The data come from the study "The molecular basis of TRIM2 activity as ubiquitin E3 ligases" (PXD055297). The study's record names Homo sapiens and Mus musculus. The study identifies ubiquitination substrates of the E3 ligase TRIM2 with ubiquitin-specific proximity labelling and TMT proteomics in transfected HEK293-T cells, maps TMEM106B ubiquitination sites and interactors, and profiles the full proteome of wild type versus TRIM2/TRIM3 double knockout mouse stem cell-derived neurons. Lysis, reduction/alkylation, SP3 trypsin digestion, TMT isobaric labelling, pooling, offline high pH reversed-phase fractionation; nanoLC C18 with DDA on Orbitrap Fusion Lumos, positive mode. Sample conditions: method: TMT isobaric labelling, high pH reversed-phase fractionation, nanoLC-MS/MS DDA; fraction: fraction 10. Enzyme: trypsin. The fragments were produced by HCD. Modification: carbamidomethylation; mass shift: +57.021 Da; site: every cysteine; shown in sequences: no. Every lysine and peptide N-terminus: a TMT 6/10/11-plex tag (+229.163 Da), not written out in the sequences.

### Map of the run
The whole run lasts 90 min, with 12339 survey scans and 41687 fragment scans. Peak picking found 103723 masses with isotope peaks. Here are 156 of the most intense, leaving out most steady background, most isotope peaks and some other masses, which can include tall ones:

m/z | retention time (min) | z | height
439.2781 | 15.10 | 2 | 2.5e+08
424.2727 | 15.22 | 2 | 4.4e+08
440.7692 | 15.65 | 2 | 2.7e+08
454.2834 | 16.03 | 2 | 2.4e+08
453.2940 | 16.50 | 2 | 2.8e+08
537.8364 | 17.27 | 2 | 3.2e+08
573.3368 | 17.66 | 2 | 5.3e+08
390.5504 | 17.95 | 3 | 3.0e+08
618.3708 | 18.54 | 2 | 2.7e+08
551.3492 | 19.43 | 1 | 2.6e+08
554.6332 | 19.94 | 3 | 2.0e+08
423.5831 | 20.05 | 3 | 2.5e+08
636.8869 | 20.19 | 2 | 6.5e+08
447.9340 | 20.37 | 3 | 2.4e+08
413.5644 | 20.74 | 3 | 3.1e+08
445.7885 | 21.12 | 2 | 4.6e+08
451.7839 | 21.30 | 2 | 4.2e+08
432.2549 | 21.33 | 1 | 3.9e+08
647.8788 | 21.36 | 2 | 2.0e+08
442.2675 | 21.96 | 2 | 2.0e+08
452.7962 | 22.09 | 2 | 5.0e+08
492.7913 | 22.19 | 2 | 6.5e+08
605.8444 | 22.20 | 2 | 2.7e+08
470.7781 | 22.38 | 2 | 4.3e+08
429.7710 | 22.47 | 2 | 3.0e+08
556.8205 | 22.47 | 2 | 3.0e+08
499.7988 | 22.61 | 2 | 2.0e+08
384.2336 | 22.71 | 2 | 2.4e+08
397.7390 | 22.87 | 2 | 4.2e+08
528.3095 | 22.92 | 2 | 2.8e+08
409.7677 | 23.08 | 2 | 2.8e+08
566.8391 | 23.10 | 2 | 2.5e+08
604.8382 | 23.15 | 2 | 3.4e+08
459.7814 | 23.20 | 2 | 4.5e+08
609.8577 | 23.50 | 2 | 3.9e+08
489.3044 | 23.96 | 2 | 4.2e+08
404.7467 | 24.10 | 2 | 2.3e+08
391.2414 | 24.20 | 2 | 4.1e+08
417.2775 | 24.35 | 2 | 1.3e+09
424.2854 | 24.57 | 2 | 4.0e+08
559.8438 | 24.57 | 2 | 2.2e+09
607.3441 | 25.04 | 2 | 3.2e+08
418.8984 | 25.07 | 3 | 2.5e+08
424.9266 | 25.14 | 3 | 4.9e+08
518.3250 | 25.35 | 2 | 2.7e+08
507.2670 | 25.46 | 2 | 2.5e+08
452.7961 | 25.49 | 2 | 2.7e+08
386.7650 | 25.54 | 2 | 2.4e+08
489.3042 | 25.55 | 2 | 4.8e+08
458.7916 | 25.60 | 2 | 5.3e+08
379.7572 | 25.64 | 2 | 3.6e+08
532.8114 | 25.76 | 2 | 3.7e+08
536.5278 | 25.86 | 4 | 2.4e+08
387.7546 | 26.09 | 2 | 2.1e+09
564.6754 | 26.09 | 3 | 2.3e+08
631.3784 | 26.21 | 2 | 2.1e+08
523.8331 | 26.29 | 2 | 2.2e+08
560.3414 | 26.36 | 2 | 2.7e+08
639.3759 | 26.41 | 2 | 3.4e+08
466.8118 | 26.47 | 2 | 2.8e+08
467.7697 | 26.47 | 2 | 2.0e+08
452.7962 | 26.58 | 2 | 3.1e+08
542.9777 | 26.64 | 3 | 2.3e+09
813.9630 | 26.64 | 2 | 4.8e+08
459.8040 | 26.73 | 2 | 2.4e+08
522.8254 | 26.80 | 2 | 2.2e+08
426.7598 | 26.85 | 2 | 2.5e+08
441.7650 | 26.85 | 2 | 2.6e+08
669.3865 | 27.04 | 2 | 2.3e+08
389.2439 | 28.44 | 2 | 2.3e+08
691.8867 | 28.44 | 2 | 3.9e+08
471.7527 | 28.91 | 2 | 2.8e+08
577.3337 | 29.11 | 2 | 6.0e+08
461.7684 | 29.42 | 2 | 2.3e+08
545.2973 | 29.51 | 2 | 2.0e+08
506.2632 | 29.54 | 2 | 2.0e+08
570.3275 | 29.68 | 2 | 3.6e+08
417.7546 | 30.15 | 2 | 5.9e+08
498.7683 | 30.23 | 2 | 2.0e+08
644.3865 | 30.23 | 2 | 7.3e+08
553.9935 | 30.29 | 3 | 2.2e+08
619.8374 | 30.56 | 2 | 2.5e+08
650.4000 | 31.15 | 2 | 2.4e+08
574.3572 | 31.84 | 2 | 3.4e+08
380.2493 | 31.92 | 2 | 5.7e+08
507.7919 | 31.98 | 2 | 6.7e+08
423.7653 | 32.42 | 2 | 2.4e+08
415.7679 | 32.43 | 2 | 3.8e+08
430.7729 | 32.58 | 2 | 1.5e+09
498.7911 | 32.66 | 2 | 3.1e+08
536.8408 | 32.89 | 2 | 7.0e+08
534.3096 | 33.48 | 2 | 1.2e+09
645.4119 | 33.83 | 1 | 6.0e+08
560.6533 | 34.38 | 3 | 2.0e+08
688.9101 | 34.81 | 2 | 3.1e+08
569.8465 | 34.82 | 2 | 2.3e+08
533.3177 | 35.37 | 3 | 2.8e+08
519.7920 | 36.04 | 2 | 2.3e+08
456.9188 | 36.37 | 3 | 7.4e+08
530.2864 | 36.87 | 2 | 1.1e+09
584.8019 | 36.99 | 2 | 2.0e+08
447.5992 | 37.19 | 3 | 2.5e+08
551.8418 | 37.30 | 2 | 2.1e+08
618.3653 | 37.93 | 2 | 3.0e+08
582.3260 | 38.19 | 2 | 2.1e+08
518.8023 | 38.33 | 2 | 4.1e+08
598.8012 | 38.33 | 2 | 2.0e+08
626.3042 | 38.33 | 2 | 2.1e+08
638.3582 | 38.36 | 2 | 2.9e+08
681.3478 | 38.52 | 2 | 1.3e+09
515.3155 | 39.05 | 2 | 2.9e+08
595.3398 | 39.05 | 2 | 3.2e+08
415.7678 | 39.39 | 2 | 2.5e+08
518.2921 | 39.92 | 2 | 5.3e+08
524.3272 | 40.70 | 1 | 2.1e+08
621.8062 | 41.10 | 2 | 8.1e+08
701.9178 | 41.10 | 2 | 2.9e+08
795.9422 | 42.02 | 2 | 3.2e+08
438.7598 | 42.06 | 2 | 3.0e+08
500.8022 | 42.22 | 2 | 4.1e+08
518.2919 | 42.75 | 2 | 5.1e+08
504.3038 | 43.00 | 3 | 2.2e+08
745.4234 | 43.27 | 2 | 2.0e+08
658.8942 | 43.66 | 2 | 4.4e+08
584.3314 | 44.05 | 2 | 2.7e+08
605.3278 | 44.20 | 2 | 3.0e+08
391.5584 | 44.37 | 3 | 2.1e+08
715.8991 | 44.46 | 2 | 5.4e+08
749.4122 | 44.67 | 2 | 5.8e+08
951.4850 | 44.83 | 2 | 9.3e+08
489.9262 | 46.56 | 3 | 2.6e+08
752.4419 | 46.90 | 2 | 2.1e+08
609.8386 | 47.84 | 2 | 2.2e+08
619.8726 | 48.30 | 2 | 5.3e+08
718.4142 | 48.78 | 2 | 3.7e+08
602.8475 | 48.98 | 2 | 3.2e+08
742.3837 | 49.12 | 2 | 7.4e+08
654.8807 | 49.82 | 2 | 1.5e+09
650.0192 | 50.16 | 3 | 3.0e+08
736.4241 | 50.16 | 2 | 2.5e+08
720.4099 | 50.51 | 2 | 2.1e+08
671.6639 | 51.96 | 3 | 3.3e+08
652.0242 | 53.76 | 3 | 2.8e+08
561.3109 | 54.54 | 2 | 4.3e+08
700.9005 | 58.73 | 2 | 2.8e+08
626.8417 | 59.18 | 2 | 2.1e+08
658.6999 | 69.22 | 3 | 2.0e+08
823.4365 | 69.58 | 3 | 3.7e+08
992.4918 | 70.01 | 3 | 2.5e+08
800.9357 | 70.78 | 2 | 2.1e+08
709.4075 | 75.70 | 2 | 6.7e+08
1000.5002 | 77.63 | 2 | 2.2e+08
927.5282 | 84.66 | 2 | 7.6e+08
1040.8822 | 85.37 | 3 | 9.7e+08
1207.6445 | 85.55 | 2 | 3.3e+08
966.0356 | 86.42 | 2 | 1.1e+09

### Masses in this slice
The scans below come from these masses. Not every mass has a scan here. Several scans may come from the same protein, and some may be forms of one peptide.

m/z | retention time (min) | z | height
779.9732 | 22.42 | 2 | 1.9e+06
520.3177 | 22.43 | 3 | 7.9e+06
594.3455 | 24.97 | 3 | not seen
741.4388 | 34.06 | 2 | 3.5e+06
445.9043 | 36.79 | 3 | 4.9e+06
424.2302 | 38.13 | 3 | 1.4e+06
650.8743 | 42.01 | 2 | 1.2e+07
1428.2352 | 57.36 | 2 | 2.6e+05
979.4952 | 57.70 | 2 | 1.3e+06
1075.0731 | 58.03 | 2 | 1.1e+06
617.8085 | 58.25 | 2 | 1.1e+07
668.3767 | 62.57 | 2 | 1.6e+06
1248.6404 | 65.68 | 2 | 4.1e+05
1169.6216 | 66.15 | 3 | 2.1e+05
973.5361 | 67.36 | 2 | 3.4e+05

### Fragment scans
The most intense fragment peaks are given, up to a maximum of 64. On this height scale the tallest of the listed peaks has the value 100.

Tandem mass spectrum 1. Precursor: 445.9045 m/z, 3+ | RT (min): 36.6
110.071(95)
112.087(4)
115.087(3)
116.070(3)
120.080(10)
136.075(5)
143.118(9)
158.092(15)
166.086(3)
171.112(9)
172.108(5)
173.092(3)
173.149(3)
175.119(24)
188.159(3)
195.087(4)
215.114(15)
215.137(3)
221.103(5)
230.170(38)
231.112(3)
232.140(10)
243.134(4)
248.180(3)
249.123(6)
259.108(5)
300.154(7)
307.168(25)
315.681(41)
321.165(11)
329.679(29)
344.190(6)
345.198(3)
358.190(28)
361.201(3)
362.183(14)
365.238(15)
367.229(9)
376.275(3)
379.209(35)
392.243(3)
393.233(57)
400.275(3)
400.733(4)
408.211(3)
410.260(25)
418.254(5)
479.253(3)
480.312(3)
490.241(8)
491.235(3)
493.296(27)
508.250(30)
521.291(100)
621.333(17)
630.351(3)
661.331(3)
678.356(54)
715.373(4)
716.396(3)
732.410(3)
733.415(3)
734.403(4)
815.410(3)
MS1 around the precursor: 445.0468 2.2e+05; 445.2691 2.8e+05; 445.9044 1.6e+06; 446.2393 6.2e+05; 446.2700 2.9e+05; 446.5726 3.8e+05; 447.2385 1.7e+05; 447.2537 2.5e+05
Peak labels: y1 +R at 175.119, y2 +G at 232.140, y3 +F at 379.209, y4 +E at 508.250, y5 +L at 621.333, y6 +G at 678.356, y7 +H at 815.410, y7^2 at 408.211, b1 +Y at 393.233, b2 +Q at 521.291, b3^2 +H at 329.679, b4 +G at 715.373, b4^2 at 358.190, b6^2 +LE at 479.253, y1-NH3 at 158.092, y2-NH3 at 215.114, y3-NH3 at 362.183, y4-H2O at 490.241, y6-NH3 at 661.331, b3-NH3^2 at 321.165, a1 at 365.238, a2 at 493.296, a3 at 630.351, int. GL-CO at 143.118, int. GL at 171.112, int. HG at 195.087, int. LE-CO at 215.137, int. LE at 243.134, int. GLE at 300.154, Imm-H at 110.071, Imm-R-NH3 at 112.087, Imm-F at 120.080, Imm-Y at 136.075, cleaved tag at 230.170
Sequences that fit:
  YQHGLEFGR (prob. 99%)
Source protein: N-alpha-acetyltransferase 25, NatB auxiliary subunit (Naa25, Q8BWZ3)

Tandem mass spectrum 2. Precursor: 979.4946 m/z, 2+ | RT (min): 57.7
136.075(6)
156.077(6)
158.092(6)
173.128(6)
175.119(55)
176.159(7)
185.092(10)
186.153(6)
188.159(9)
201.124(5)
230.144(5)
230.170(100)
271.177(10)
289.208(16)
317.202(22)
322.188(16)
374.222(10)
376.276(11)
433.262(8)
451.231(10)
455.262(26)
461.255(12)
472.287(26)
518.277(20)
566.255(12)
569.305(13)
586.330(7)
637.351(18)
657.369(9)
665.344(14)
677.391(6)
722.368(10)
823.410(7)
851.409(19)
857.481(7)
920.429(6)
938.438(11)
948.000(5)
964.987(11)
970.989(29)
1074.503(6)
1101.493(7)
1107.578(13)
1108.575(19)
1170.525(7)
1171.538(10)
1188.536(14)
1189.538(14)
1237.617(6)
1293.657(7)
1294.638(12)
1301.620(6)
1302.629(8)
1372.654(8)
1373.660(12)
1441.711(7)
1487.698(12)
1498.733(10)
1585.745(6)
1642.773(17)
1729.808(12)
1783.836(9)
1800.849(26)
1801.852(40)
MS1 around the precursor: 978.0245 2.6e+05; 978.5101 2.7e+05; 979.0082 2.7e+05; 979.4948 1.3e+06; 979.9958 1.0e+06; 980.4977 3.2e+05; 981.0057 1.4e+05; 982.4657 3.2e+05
Peak labels: y1 +R at 175.119, y4 +PSI at 472.287, y5 +N at 586.330, y6 +A at 657.369, y8 +SL at 857.481, y10 +SY at 1107.578, b1 +S at 317.202, b2 +G at 374.222, b3 +S at 461.255, b4 +G at 518.277, b5 +F at 665.344, b6 +G at 722.368, b7 +E at 851.409, b8 +S at 938.438, b9 +Y at 1101.493, b10 +S at 1188.536, b11 +L at 1301.620, b12 +A at 1372.654, y1-NH3 at 158.092, y2-NH3 at 271.177, y4-NH3 at 455.262, y5-NH3 at 569.305, b8-H2O at 920.429, b10-H2O at 1170.525, a1 at 289.208, a3 at 433.262, a5 at 637.351, a7 at 823.410, prec-NH3^2 at 970.989, int. SL-CO at 173.128, int. PS at 185.092, int. SL at 201.124, Imm-Y at 136.075, cleaved tag at 230.170, b10-H2O 13C at 1171.538, b10 13C at 1189.538, b11 13C at 1302.629, b12 13C at 1373.660
Sequences that fit:
  SGSGFGESYSLANPSIR (prob. 99%)
Source protein: Chromatin-remodeling ATPase INO80 (Ino80, Q6ZPV2)

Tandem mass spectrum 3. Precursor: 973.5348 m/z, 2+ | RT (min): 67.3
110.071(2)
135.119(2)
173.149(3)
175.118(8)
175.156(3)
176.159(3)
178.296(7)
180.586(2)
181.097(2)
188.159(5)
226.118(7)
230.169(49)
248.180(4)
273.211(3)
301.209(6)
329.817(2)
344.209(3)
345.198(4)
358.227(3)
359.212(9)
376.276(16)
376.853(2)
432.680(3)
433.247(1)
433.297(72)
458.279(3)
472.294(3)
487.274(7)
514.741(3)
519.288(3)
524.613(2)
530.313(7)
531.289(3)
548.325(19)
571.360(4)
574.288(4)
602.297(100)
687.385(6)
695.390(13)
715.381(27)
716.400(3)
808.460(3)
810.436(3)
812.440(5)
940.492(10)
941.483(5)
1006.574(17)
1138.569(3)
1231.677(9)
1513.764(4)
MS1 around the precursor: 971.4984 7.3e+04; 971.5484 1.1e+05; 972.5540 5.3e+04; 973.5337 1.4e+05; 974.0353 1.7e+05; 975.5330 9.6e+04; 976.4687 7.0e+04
Peak labels: y1 +K at 376.276, y2 +G at 433.297, y3 +N(+0.98) at 548.325, y4 +F at 695.390, y7 +PTI at 1006.574, y9 +PQ at 1231.677, b1 +A at 301.209, b2 +G at 358.227, b3 +E at 487.274, b4 +D at 602.297, b5 +I at 715.381, b6 +P at 812.440, b7 +Q at 940.492, b12 at 1513.764, y3-H2O at 530.313, y3-NH3 at 531.289, a1 at 273.211, a5 at 687.385, int. PQ at 226.118, int. PTIFN(+0.98) at 574.288, cleaved tag at 230.169
Sequences that fit:
  AGEDIPQPTIFN(+0.98)GK (prob. 99%)
Source protein: Chromatin-remodeling ATPase INO80 (Ino80, Q6ZPV2)

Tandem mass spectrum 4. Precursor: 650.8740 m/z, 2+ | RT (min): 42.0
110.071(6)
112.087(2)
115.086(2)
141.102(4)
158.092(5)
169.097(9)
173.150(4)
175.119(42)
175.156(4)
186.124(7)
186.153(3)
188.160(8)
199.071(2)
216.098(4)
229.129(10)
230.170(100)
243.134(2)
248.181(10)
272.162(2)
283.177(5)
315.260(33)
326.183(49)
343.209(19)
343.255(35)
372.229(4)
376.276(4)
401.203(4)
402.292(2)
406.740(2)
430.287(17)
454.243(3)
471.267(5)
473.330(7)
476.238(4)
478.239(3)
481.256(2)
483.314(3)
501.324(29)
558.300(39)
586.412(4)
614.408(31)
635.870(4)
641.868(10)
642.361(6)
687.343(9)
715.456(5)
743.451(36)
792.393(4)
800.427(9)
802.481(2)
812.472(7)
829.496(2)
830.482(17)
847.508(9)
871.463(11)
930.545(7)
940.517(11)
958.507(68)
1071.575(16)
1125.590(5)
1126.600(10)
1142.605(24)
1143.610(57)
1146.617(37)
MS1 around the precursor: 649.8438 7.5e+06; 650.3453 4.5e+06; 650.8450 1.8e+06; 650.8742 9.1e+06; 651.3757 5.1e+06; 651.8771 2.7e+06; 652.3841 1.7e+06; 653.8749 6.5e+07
Peak labels: y1 +R at 175.119, y3 +PA at 343.209, y4 +Q at 471.267, y5 +S at 558.300, y6 +E at 687.343, y7 +L at 800.427, y8 +A at 871.463, b1 +I at 343.255, b2 +S at 430.287, b3 +A at 501.324, b4 +L at 614.408, b5 +E at 743.451, b6 +S at 830.482, y1-NH3 at 158.092, y2-NH3 at 229.129, y3-NH3 at 326.183, y4-NH3 at 454.243, b3-H2O at 483.314, b6-H2O at 812.472, a1 at 315.260, a2 at 402.292, a3 at 473.330, a4 at 586.412, a5 at 715.456, prec-H2O^2 at 641.868, prec-NH3^2 at 642.361, int. PA-CO at 141.102, int. PA at 169.097, int. SQ at 216.098, int. LE at 243.134, int. SAL at 272.162, int. SALE at 401.203, Imm-R-NH3 at 112.087, cleaved tag at 230.170
Sequences that fit:
  ISALESQPAR (prob. 99%)
Source protein: Protein PRRC2C (Prrc2c, Q3TLH4)

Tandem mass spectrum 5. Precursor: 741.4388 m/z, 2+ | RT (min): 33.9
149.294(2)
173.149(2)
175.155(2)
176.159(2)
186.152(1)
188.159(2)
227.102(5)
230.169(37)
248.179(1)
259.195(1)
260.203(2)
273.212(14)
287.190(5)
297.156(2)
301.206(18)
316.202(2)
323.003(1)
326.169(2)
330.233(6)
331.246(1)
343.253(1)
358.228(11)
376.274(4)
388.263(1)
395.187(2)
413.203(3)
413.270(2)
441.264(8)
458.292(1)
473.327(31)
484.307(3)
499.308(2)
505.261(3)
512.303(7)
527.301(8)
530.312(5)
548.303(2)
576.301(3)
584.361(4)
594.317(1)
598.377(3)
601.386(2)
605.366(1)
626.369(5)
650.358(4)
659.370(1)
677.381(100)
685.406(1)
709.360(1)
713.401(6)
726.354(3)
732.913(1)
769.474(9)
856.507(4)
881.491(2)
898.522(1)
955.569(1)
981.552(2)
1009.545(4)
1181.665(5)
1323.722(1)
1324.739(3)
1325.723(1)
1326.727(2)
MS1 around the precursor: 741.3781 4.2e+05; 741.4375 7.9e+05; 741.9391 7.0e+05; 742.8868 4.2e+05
Peak labels: y1 +K at 376.274, y2 +P at 473.327, y3 +Q at 601.386, y5 +PA at 769.474, y6 +S at 856.507, y7 +V at 955.569, y9 +PE at 1181.665, b1 +A at 301.206, b3 +PE at 527.301, b4 +V at 626.369, b5 +S at 713.401, b7 +PA at 881.491, b8 +Q at 1009.545, y3-NH3 at 584.361, a1 at 273.212, a3 at 499.308, a4 at 598.377, a5 at 685.406, a8 at 981.552, int. PAQ at 297.156, int. PEV at 326.169, int. PEVS at 413.203, cleaved tag at 230.169
Sequences that fit:
  APEVSPAQPK (prob. 99%)
Source protein: Protein PRRC2C (Prrc2c, Q3TLH4)

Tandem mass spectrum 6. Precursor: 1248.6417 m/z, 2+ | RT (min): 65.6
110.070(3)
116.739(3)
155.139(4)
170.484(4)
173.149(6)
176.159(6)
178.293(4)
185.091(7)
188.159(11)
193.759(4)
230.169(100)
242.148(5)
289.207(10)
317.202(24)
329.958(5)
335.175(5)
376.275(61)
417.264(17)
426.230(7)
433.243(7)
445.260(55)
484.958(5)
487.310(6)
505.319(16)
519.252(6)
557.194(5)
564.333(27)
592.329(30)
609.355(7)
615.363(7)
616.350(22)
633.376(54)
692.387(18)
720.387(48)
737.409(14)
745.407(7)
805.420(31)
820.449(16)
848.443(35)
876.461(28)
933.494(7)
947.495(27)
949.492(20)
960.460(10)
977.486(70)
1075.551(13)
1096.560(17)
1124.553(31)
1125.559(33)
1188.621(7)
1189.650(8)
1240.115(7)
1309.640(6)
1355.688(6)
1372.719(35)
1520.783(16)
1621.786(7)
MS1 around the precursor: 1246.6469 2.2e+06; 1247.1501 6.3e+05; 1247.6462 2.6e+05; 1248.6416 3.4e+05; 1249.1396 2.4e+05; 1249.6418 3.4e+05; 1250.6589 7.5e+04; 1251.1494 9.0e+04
Peak labels: y1 +K at 376.275, y2 +E at 505.319, y3 +Q at 633.376, y5 +GD at 805.420, y6 +A at 876.461, y7 +A at 947.495, y8 +Q at 1075.551, y11 +PSL at 1372.719, b1 +S at 317.202, b2 +Q at 445.260, b3 +F at 592.329, b4 +Q at 720.387, b5 +Q at 848.443, b6 +E at 977.486, b7 +F at 1124.553, y2-H2O at 487.310, y3-H2O at 615.363, y3-NH3 at 616.350, y11-NH3 at 1355.688, b6-NH3 at 960.460, a1 at 289.207, a2 at 417.264, a3 at 564.333, a4 at 692.387, a5 at 820.449, a6 at 949.492, a7 at 1096.560, prec-NH3^2 at 1240.115, int. PS at 185.091, int. LQ at 242.148, int. PSLQ at 426.230, cleaved tag at 230.169, b7 13C at 1125.559
Sequences that fit:
  SQFQQEFPSLQAAGDQEK (prob. 99%)
Source protein: Protein PRRC2C (Prrc2c, Q3TLH4)

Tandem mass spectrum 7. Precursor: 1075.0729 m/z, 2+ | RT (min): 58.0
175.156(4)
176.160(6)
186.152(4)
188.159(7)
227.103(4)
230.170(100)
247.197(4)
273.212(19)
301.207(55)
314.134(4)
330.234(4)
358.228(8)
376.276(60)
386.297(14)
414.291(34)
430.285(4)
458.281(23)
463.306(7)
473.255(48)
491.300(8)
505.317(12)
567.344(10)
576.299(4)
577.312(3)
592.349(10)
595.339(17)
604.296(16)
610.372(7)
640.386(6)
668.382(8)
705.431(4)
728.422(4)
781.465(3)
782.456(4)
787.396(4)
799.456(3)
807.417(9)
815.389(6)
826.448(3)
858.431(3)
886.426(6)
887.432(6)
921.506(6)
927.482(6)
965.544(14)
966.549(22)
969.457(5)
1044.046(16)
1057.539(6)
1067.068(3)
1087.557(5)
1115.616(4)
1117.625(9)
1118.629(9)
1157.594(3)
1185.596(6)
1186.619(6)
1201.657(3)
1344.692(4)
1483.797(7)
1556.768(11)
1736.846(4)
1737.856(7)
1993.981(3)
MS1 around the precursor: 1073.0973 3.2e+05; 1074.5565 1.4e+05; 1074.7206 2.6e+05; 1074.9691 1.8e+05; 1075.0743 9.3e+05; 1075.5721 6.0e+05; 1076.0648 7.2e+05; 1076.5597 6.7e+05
Peak labels: y1 +K at 376.276, y2 +E at 505.317, y3 +Y at 668.382, y4 +L at 781.465, y6 +PS at 965.544, b1 +A at 301.207, b2 +L at 414.291, b4 +PE at 640.386, a1 at 273.212, a2 at 386.297, int. PES at 314.134, cleaved tag at 230.170
Sequences that fit:
  ALPESAEEQPSLYEK (prob. 99%)
Source protein: Novel acetylcholine receptor chaperone (Tmem35a, Q9D328)
Another precursor seems to contribute: QDMPNAM(+15.99)PVSELTDK/2 at m/z 1075.55, with b2 at 473.255, y2 at 491.300, y3 at 592.349, b3 at 604.296, y4 at 705.431, b5 at 815.389, b6 at 886.426, y6 at 921.506, y8 at 1117.625

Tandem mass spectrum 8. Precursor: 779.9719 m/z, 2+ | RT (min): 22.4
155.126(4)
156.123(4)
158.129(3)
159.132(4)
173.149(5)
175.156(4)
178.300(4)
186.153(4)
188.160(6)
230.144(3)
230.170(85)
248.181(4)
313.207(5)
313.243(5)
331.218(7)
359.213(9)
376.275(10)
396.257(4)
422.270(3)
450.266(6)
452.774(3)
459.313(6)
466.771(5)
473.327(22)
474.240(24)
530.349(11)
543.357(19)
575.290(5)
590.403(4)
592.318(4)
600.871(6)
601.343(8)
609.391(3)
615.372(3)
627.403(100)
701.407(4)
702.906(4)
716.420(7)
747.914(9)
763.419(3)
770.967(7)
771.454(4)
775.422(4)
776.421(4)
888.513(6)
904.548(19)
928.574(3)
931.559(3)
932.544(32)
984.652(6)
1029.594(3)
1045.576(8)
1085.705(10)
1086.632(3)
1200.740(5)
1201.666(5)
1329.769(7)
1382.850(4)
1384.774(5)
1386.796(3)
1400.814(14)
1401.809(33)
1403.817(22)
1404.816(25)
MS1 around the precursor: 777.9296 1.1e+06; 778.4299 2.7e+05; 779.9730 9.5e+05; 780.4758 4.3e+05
Peak labels: y1 +K at 376.275, y2 +P at 473.327, y3 +G at 530.349, y4 +P at 627.403, y5 +K at 984.652, y6 +T at 1085.705, y6^2 at 543.357, y7 +D at 1200.740, y7^2 at 600.871, b1 +E at 359.213, b2 +D at 474.240, b3 +T at 575.290, b4 +K at 932.544, b4^2 at 466.771, b5 +P at 1029.594, y4-H2O at 609.391, a1 at 331.218, a4 at 904.548, prec-H2O^2 at 770.967, prec-NH3^2 at 771.454, int. TK at 459.313, cleaved tag at 230.170
Sequences that fit:
  EDTKPGPK (prob. 99%)
Source protein: Protein PRRC2C (Prrc2c, Q3TLH4)

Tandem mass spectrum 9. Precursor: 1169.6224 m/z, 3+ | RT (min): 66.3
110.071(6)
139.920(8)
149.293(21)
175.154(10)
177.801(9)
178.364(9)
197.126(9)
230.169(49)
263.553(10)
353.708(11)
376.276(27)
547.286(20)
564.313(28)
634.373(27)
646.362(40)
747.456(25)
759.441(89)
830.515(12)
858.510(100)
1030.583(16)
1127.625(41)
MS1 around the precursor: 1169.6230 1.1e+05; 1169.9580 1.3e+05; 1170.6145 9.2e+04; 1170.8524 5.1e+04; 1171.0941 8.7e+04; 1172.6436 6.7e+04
Peak labels: y1 +K at 376.276, y4 +SGN at 634.373, y5 +I at 747.456, y8 +PAD at 1030.583, y9 +P at 1127.625, y9^2 at 564.313, b3 +TSE at 547.286, b4 +V at 646.362, b5 +L at 759.441, b6 +V at 858.510, a6 at 830.515, int. VP at 197.126, cleaved tag at 230.169
Sequences that fit:
  TSEVLVPSNGTANNVVQEPVNPPADISGNK with an M+1 precursor (prob. 80%)
  TSEVLVPSN(+0.98)GTANNVVQEPVNPPADISGNK (prob. 5%)
  other (prob. 15%)
The extra dalton could be deamidation or an isotope peak.
Source protein: Protein PRRC2C (Prrc2c, Q3TLH4)

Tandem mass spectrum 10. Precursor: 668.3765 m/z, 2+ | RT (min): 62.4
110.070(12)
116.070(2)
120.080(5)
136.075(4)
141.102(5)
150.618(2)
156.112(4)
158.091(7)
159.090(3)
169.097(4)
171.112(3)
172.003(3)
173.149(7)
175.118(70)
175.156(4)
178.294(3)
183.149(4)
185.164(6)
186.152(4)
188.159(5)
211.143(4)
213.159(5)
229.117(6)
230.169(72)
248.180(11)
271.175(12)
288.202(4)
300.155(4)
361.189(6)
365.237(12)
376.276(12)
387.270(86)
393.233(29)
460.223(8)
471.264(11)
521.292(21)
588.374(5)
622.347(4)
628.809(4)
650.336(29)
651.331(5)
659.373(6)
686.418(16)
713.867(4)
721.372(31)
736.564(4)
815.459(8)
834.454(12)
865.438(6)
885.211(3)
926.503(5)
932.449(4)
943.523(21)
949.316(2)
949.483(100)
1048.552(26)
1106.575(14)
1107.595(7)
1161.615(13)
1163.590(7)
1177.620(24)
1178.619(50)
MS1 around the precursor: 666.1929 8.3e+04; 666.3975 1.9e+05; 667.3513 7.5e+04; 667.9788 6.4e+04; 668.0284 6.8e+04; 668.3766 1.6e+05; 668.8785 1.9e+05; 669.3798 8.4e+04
Peak labels: y1 +R at 175.118, y2 +I at 288.202, y3 +V at 387.270, y6 +ALD at 686.418, y7 +E at 815.459, y8 +Q at 943.523, b1 +Y at 393.233, b2 +Q at 521.292, b3 +E at 650.336, b4 +A at 721.372, b5 +L at 834.454, b6 +D at 949.483, b7 +V at 1048.552, y1-NH3 at 158.091, y2-NH3 at 271.175, y8-NH3 at 926.503, b6-NH3 at 932.449, a1 at 365.237, a3 at 622.347, prec-H2O^2 at 659.373, int. VI-CO at 185.164, int. VI at 213.159, int. LD at 229.117, int. ALD at 300.155, Imm-Y at 136.075, cleaved tag at 230.169
Sequences that fit:
  YQEALDVIR (prob. 99%)
Source protein: N-alpha-acetyltransferase 25, NatB auxiliary subunit (Naa25, Q8BWZ3)

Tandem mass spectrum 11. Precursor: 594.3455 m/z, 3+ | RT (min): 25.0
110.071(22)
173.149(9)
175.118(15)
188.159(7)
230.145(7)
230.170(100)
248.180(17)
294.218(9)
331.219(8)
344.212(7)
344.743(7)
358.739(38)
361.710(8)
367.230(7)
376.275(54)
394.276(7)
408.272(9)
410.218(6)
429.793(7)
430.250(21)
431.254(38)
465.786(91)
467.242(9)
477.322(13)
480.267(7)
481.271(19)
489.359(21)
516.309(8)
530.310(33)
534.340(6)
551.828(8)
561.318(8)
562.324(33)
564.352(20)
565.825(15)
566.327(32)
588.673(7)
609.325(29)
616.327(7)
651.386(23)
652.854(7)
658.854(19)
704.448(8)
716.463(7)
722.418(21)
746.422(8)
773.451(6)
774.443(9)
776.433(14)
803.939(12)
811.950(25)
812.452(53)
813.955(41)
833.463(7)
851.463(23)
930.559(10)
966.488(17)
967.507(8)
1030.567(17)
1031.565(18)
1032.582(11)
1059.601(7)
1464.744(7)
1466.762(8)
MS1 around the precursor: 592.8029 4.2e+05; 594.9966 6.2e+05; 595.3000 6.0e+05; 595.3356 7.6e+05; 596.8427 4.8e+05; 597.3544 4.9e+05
Peak labels: y1 +K at 376.275, y2 +T at 477.322, y3 +S at 564.352, y4 +S at 651.386, y5 +A at 722.418, y5^2 at 361.710, y6 +E at 851.463, y7 +D at 966.488, b1^2 +K at 294.218, b2 +E at 716.463, b2^2 at 358.739, b3^2 +V at 408.272, b4 +D at 930.559, b4^2 at 465.786, b5 +E at 1059.601, b5^2 at 530.310, b6^2 +A at 565.825, b8^2 +SS at 652.854, y6-H2O at 833.463, prec-NH3^3 at 588.673, cleaved tag at 230.170
Sequences that fit:
  KEVDEASSTK (prob. 99%)
Source protein: Protein PRRC2C (Prrc2c, Q3TLH4)

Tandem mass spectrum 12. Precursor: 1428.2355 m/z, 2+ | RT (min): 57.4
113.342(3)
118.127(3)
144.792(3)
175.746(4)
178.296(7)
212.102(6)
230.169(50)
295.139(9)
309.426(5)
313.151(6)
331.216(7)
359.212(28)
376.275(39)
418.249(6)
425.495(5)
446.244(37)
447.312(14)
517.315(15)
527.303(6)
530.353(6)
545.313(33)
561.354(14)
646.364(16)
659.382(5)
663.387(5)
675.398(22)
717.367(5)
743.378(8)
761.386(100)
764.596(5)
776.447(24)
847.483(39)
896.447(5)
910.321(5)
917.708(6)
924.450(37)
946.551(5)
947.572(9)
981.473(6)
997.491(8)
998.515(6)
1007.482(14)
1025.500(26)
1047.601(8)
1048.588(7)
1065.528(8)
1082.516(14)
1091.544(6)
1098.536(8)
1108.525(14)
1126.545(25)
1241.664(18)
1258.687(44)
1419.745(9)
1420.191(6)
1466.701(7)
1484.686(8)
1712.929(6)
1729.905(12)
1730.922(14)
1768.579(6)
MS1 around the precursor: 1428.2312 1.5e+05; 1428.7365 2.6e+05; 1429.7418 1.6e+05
Peak labels: y1 +K at 376.275, y2 +A at 447.312, y3 +N at 561.354, y4 +N at 675.398, y5 +T at 776.447, y6 +A at 847.483, y7 +V at 946.551, y8 +T at 1047.601, y10 +PN at 1258.687, b1 +E at 359.212, b2 +S at 446.244, b3 +V at 545.313, b4 +T at 646.364, b5 +D at 761.386, b6 +Y at 924.450, b7 +T at 1025.500, b8 +T at 1126.545, b12 at 1484.686, y10-NH3 at 1241.664, b3-H2O at 527.303, b5-H2O at 743.378, b7-H2O at 1007.482, b8-H2O at 1108.525, a1 at 331.216, a2 at 418.249, a3 at 517.315, int. PN at 212.102, int. PNT-H2O at 295.139, int. PNT at 313.151, cleaved tag at 230.169
Sequences that fit:
  ESVTDYTTPSSSLPNTVATNNAK (prob. 99%)
Source protein: Protein PRRC2C (Prrc2c, Q3TLH4)

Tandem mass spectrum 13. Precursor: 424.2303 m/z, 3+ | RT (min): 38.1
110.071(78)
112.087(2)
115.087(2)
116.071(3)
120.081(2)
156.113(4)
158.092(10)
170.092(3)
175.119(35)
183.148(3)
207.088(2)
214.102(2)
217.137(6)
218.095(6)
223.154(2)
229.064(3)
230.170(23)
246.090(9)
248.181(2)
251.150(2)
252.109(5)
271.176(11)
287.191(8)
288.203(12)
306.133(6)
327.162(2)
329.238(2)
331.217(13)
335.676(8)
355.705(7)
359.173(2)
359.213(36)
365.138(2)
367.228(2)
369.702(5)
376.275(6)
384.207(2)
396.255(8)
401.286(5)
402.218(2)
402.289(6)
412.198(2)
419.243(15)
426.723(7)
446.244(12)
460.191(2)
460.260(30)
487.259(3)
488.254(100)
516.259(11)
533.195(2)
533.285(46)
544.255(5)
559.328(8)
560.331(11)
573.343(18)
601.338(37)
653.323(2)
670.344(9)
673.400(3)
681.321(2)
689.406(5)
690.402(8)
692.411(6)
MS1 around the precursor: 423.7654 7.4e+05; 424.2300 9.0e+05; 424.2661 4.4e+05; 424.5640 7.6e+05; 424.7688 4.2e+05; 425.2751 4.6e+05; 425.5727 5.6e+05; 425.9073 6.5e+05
Peak labels: y1 +R at 175.119, y2 +L at 288.203, y3 +M at 419.243, y4 +N at 533.285, y5 +H at 670.344, y5^2 at 335.676, b1 +E at 359.213, b2 +E at 488.254, b3 +L at 601.338, b4^2 +H at 369.702, b5^2 +N at 426.723, y1-NH3 at 158.092, y2-NH3 at 271.176, y3-NH3 at 402.218, y4-NH3 at 516.259, y5-NH3 at 653.323, y5-NH3^2 at 327.162, a1 at 331.217, a2 at 460.260, a3 at 573.343, int. NM-CO at 218.095, int. LH-CO at 223.154, int. NM at 246.090, int. LH at 251.150, int. HN at 252.109, int. NML at 359.173, Imm-H at 110.071, Imm-R-NH3 at 112.087, cleaved tag at 230.170
Sequences that fit:
  EELHNMLR (prob. 99%)
Source protein: Chromatin-remodeling ATPase INO80 (Ino80, Q6ZPV2)

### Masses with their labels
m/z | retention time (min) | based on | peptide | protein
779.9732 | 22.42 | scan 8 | EDTKPGPK | Prrc2c
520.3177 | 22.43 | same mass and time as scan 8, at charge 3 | EDTKPGPK | Prrc2c
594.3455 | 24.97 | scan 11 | KEVDEASSTK | Prrc2c
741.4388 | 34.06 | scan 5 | APEVSPAQPK | Prrc2c
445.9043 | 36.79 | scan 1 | YQHGLEFGR | Naa25
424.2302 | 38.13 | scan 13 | EELHNMLR | Ino80
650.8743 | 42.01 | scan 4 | ISALESQPAR | Prrc2c
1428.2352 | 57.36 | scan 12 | ESVTDYTTPSSSLPNTVATNNAK | Prrc2c
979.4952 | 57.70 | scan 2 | SGSGFGESYSLANPSIR | Ino80
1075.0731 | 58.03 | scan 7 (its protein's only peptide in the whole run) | ALPESAEEQPSLYEK | Tmem35a (rests on one peptide)
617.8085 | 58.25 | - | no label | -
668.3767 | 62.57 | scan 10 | YQEALDVIR | Naa25
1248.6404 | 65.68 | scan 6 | SQFQQEFPSLQAAGDQEK | Prrc2c
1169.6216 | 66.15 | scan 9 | TSEVLVPSNGTANNVVQEPVNPPADISGNK with an M+1 precursor (uncertain) | Prrc2c
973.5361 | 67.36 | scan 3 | AGEDIPQPTIFN(+0.98)GK | Ino80

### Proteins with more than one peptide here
- Scans 1 and 10: 2 peptides of N-alpha-acetyltransferase 25, NatB auxiliary subunit (Naa25, Q8BWZ3). These scans cover residues 209-217 and 446-454 of its 972 residues.
- Scans 2, 3 and 13: 3 peptides of Chromatin-remodeling ATPase INO80 (Ino80, Q6ZPV2). These scans cover residues 157-164 and 489-519 of its 1559 residues.
- Scans 4, 5, 6, 8, 9, 11 and 12: 7 peptides of Protein PRRC2C (Prrc2c, Q3TLH4). These scans cover residues 98-107, 139-156, 366-375, 887-896, 1422-1451, 1603-1610 and 2137-2159 of its 2846 residues.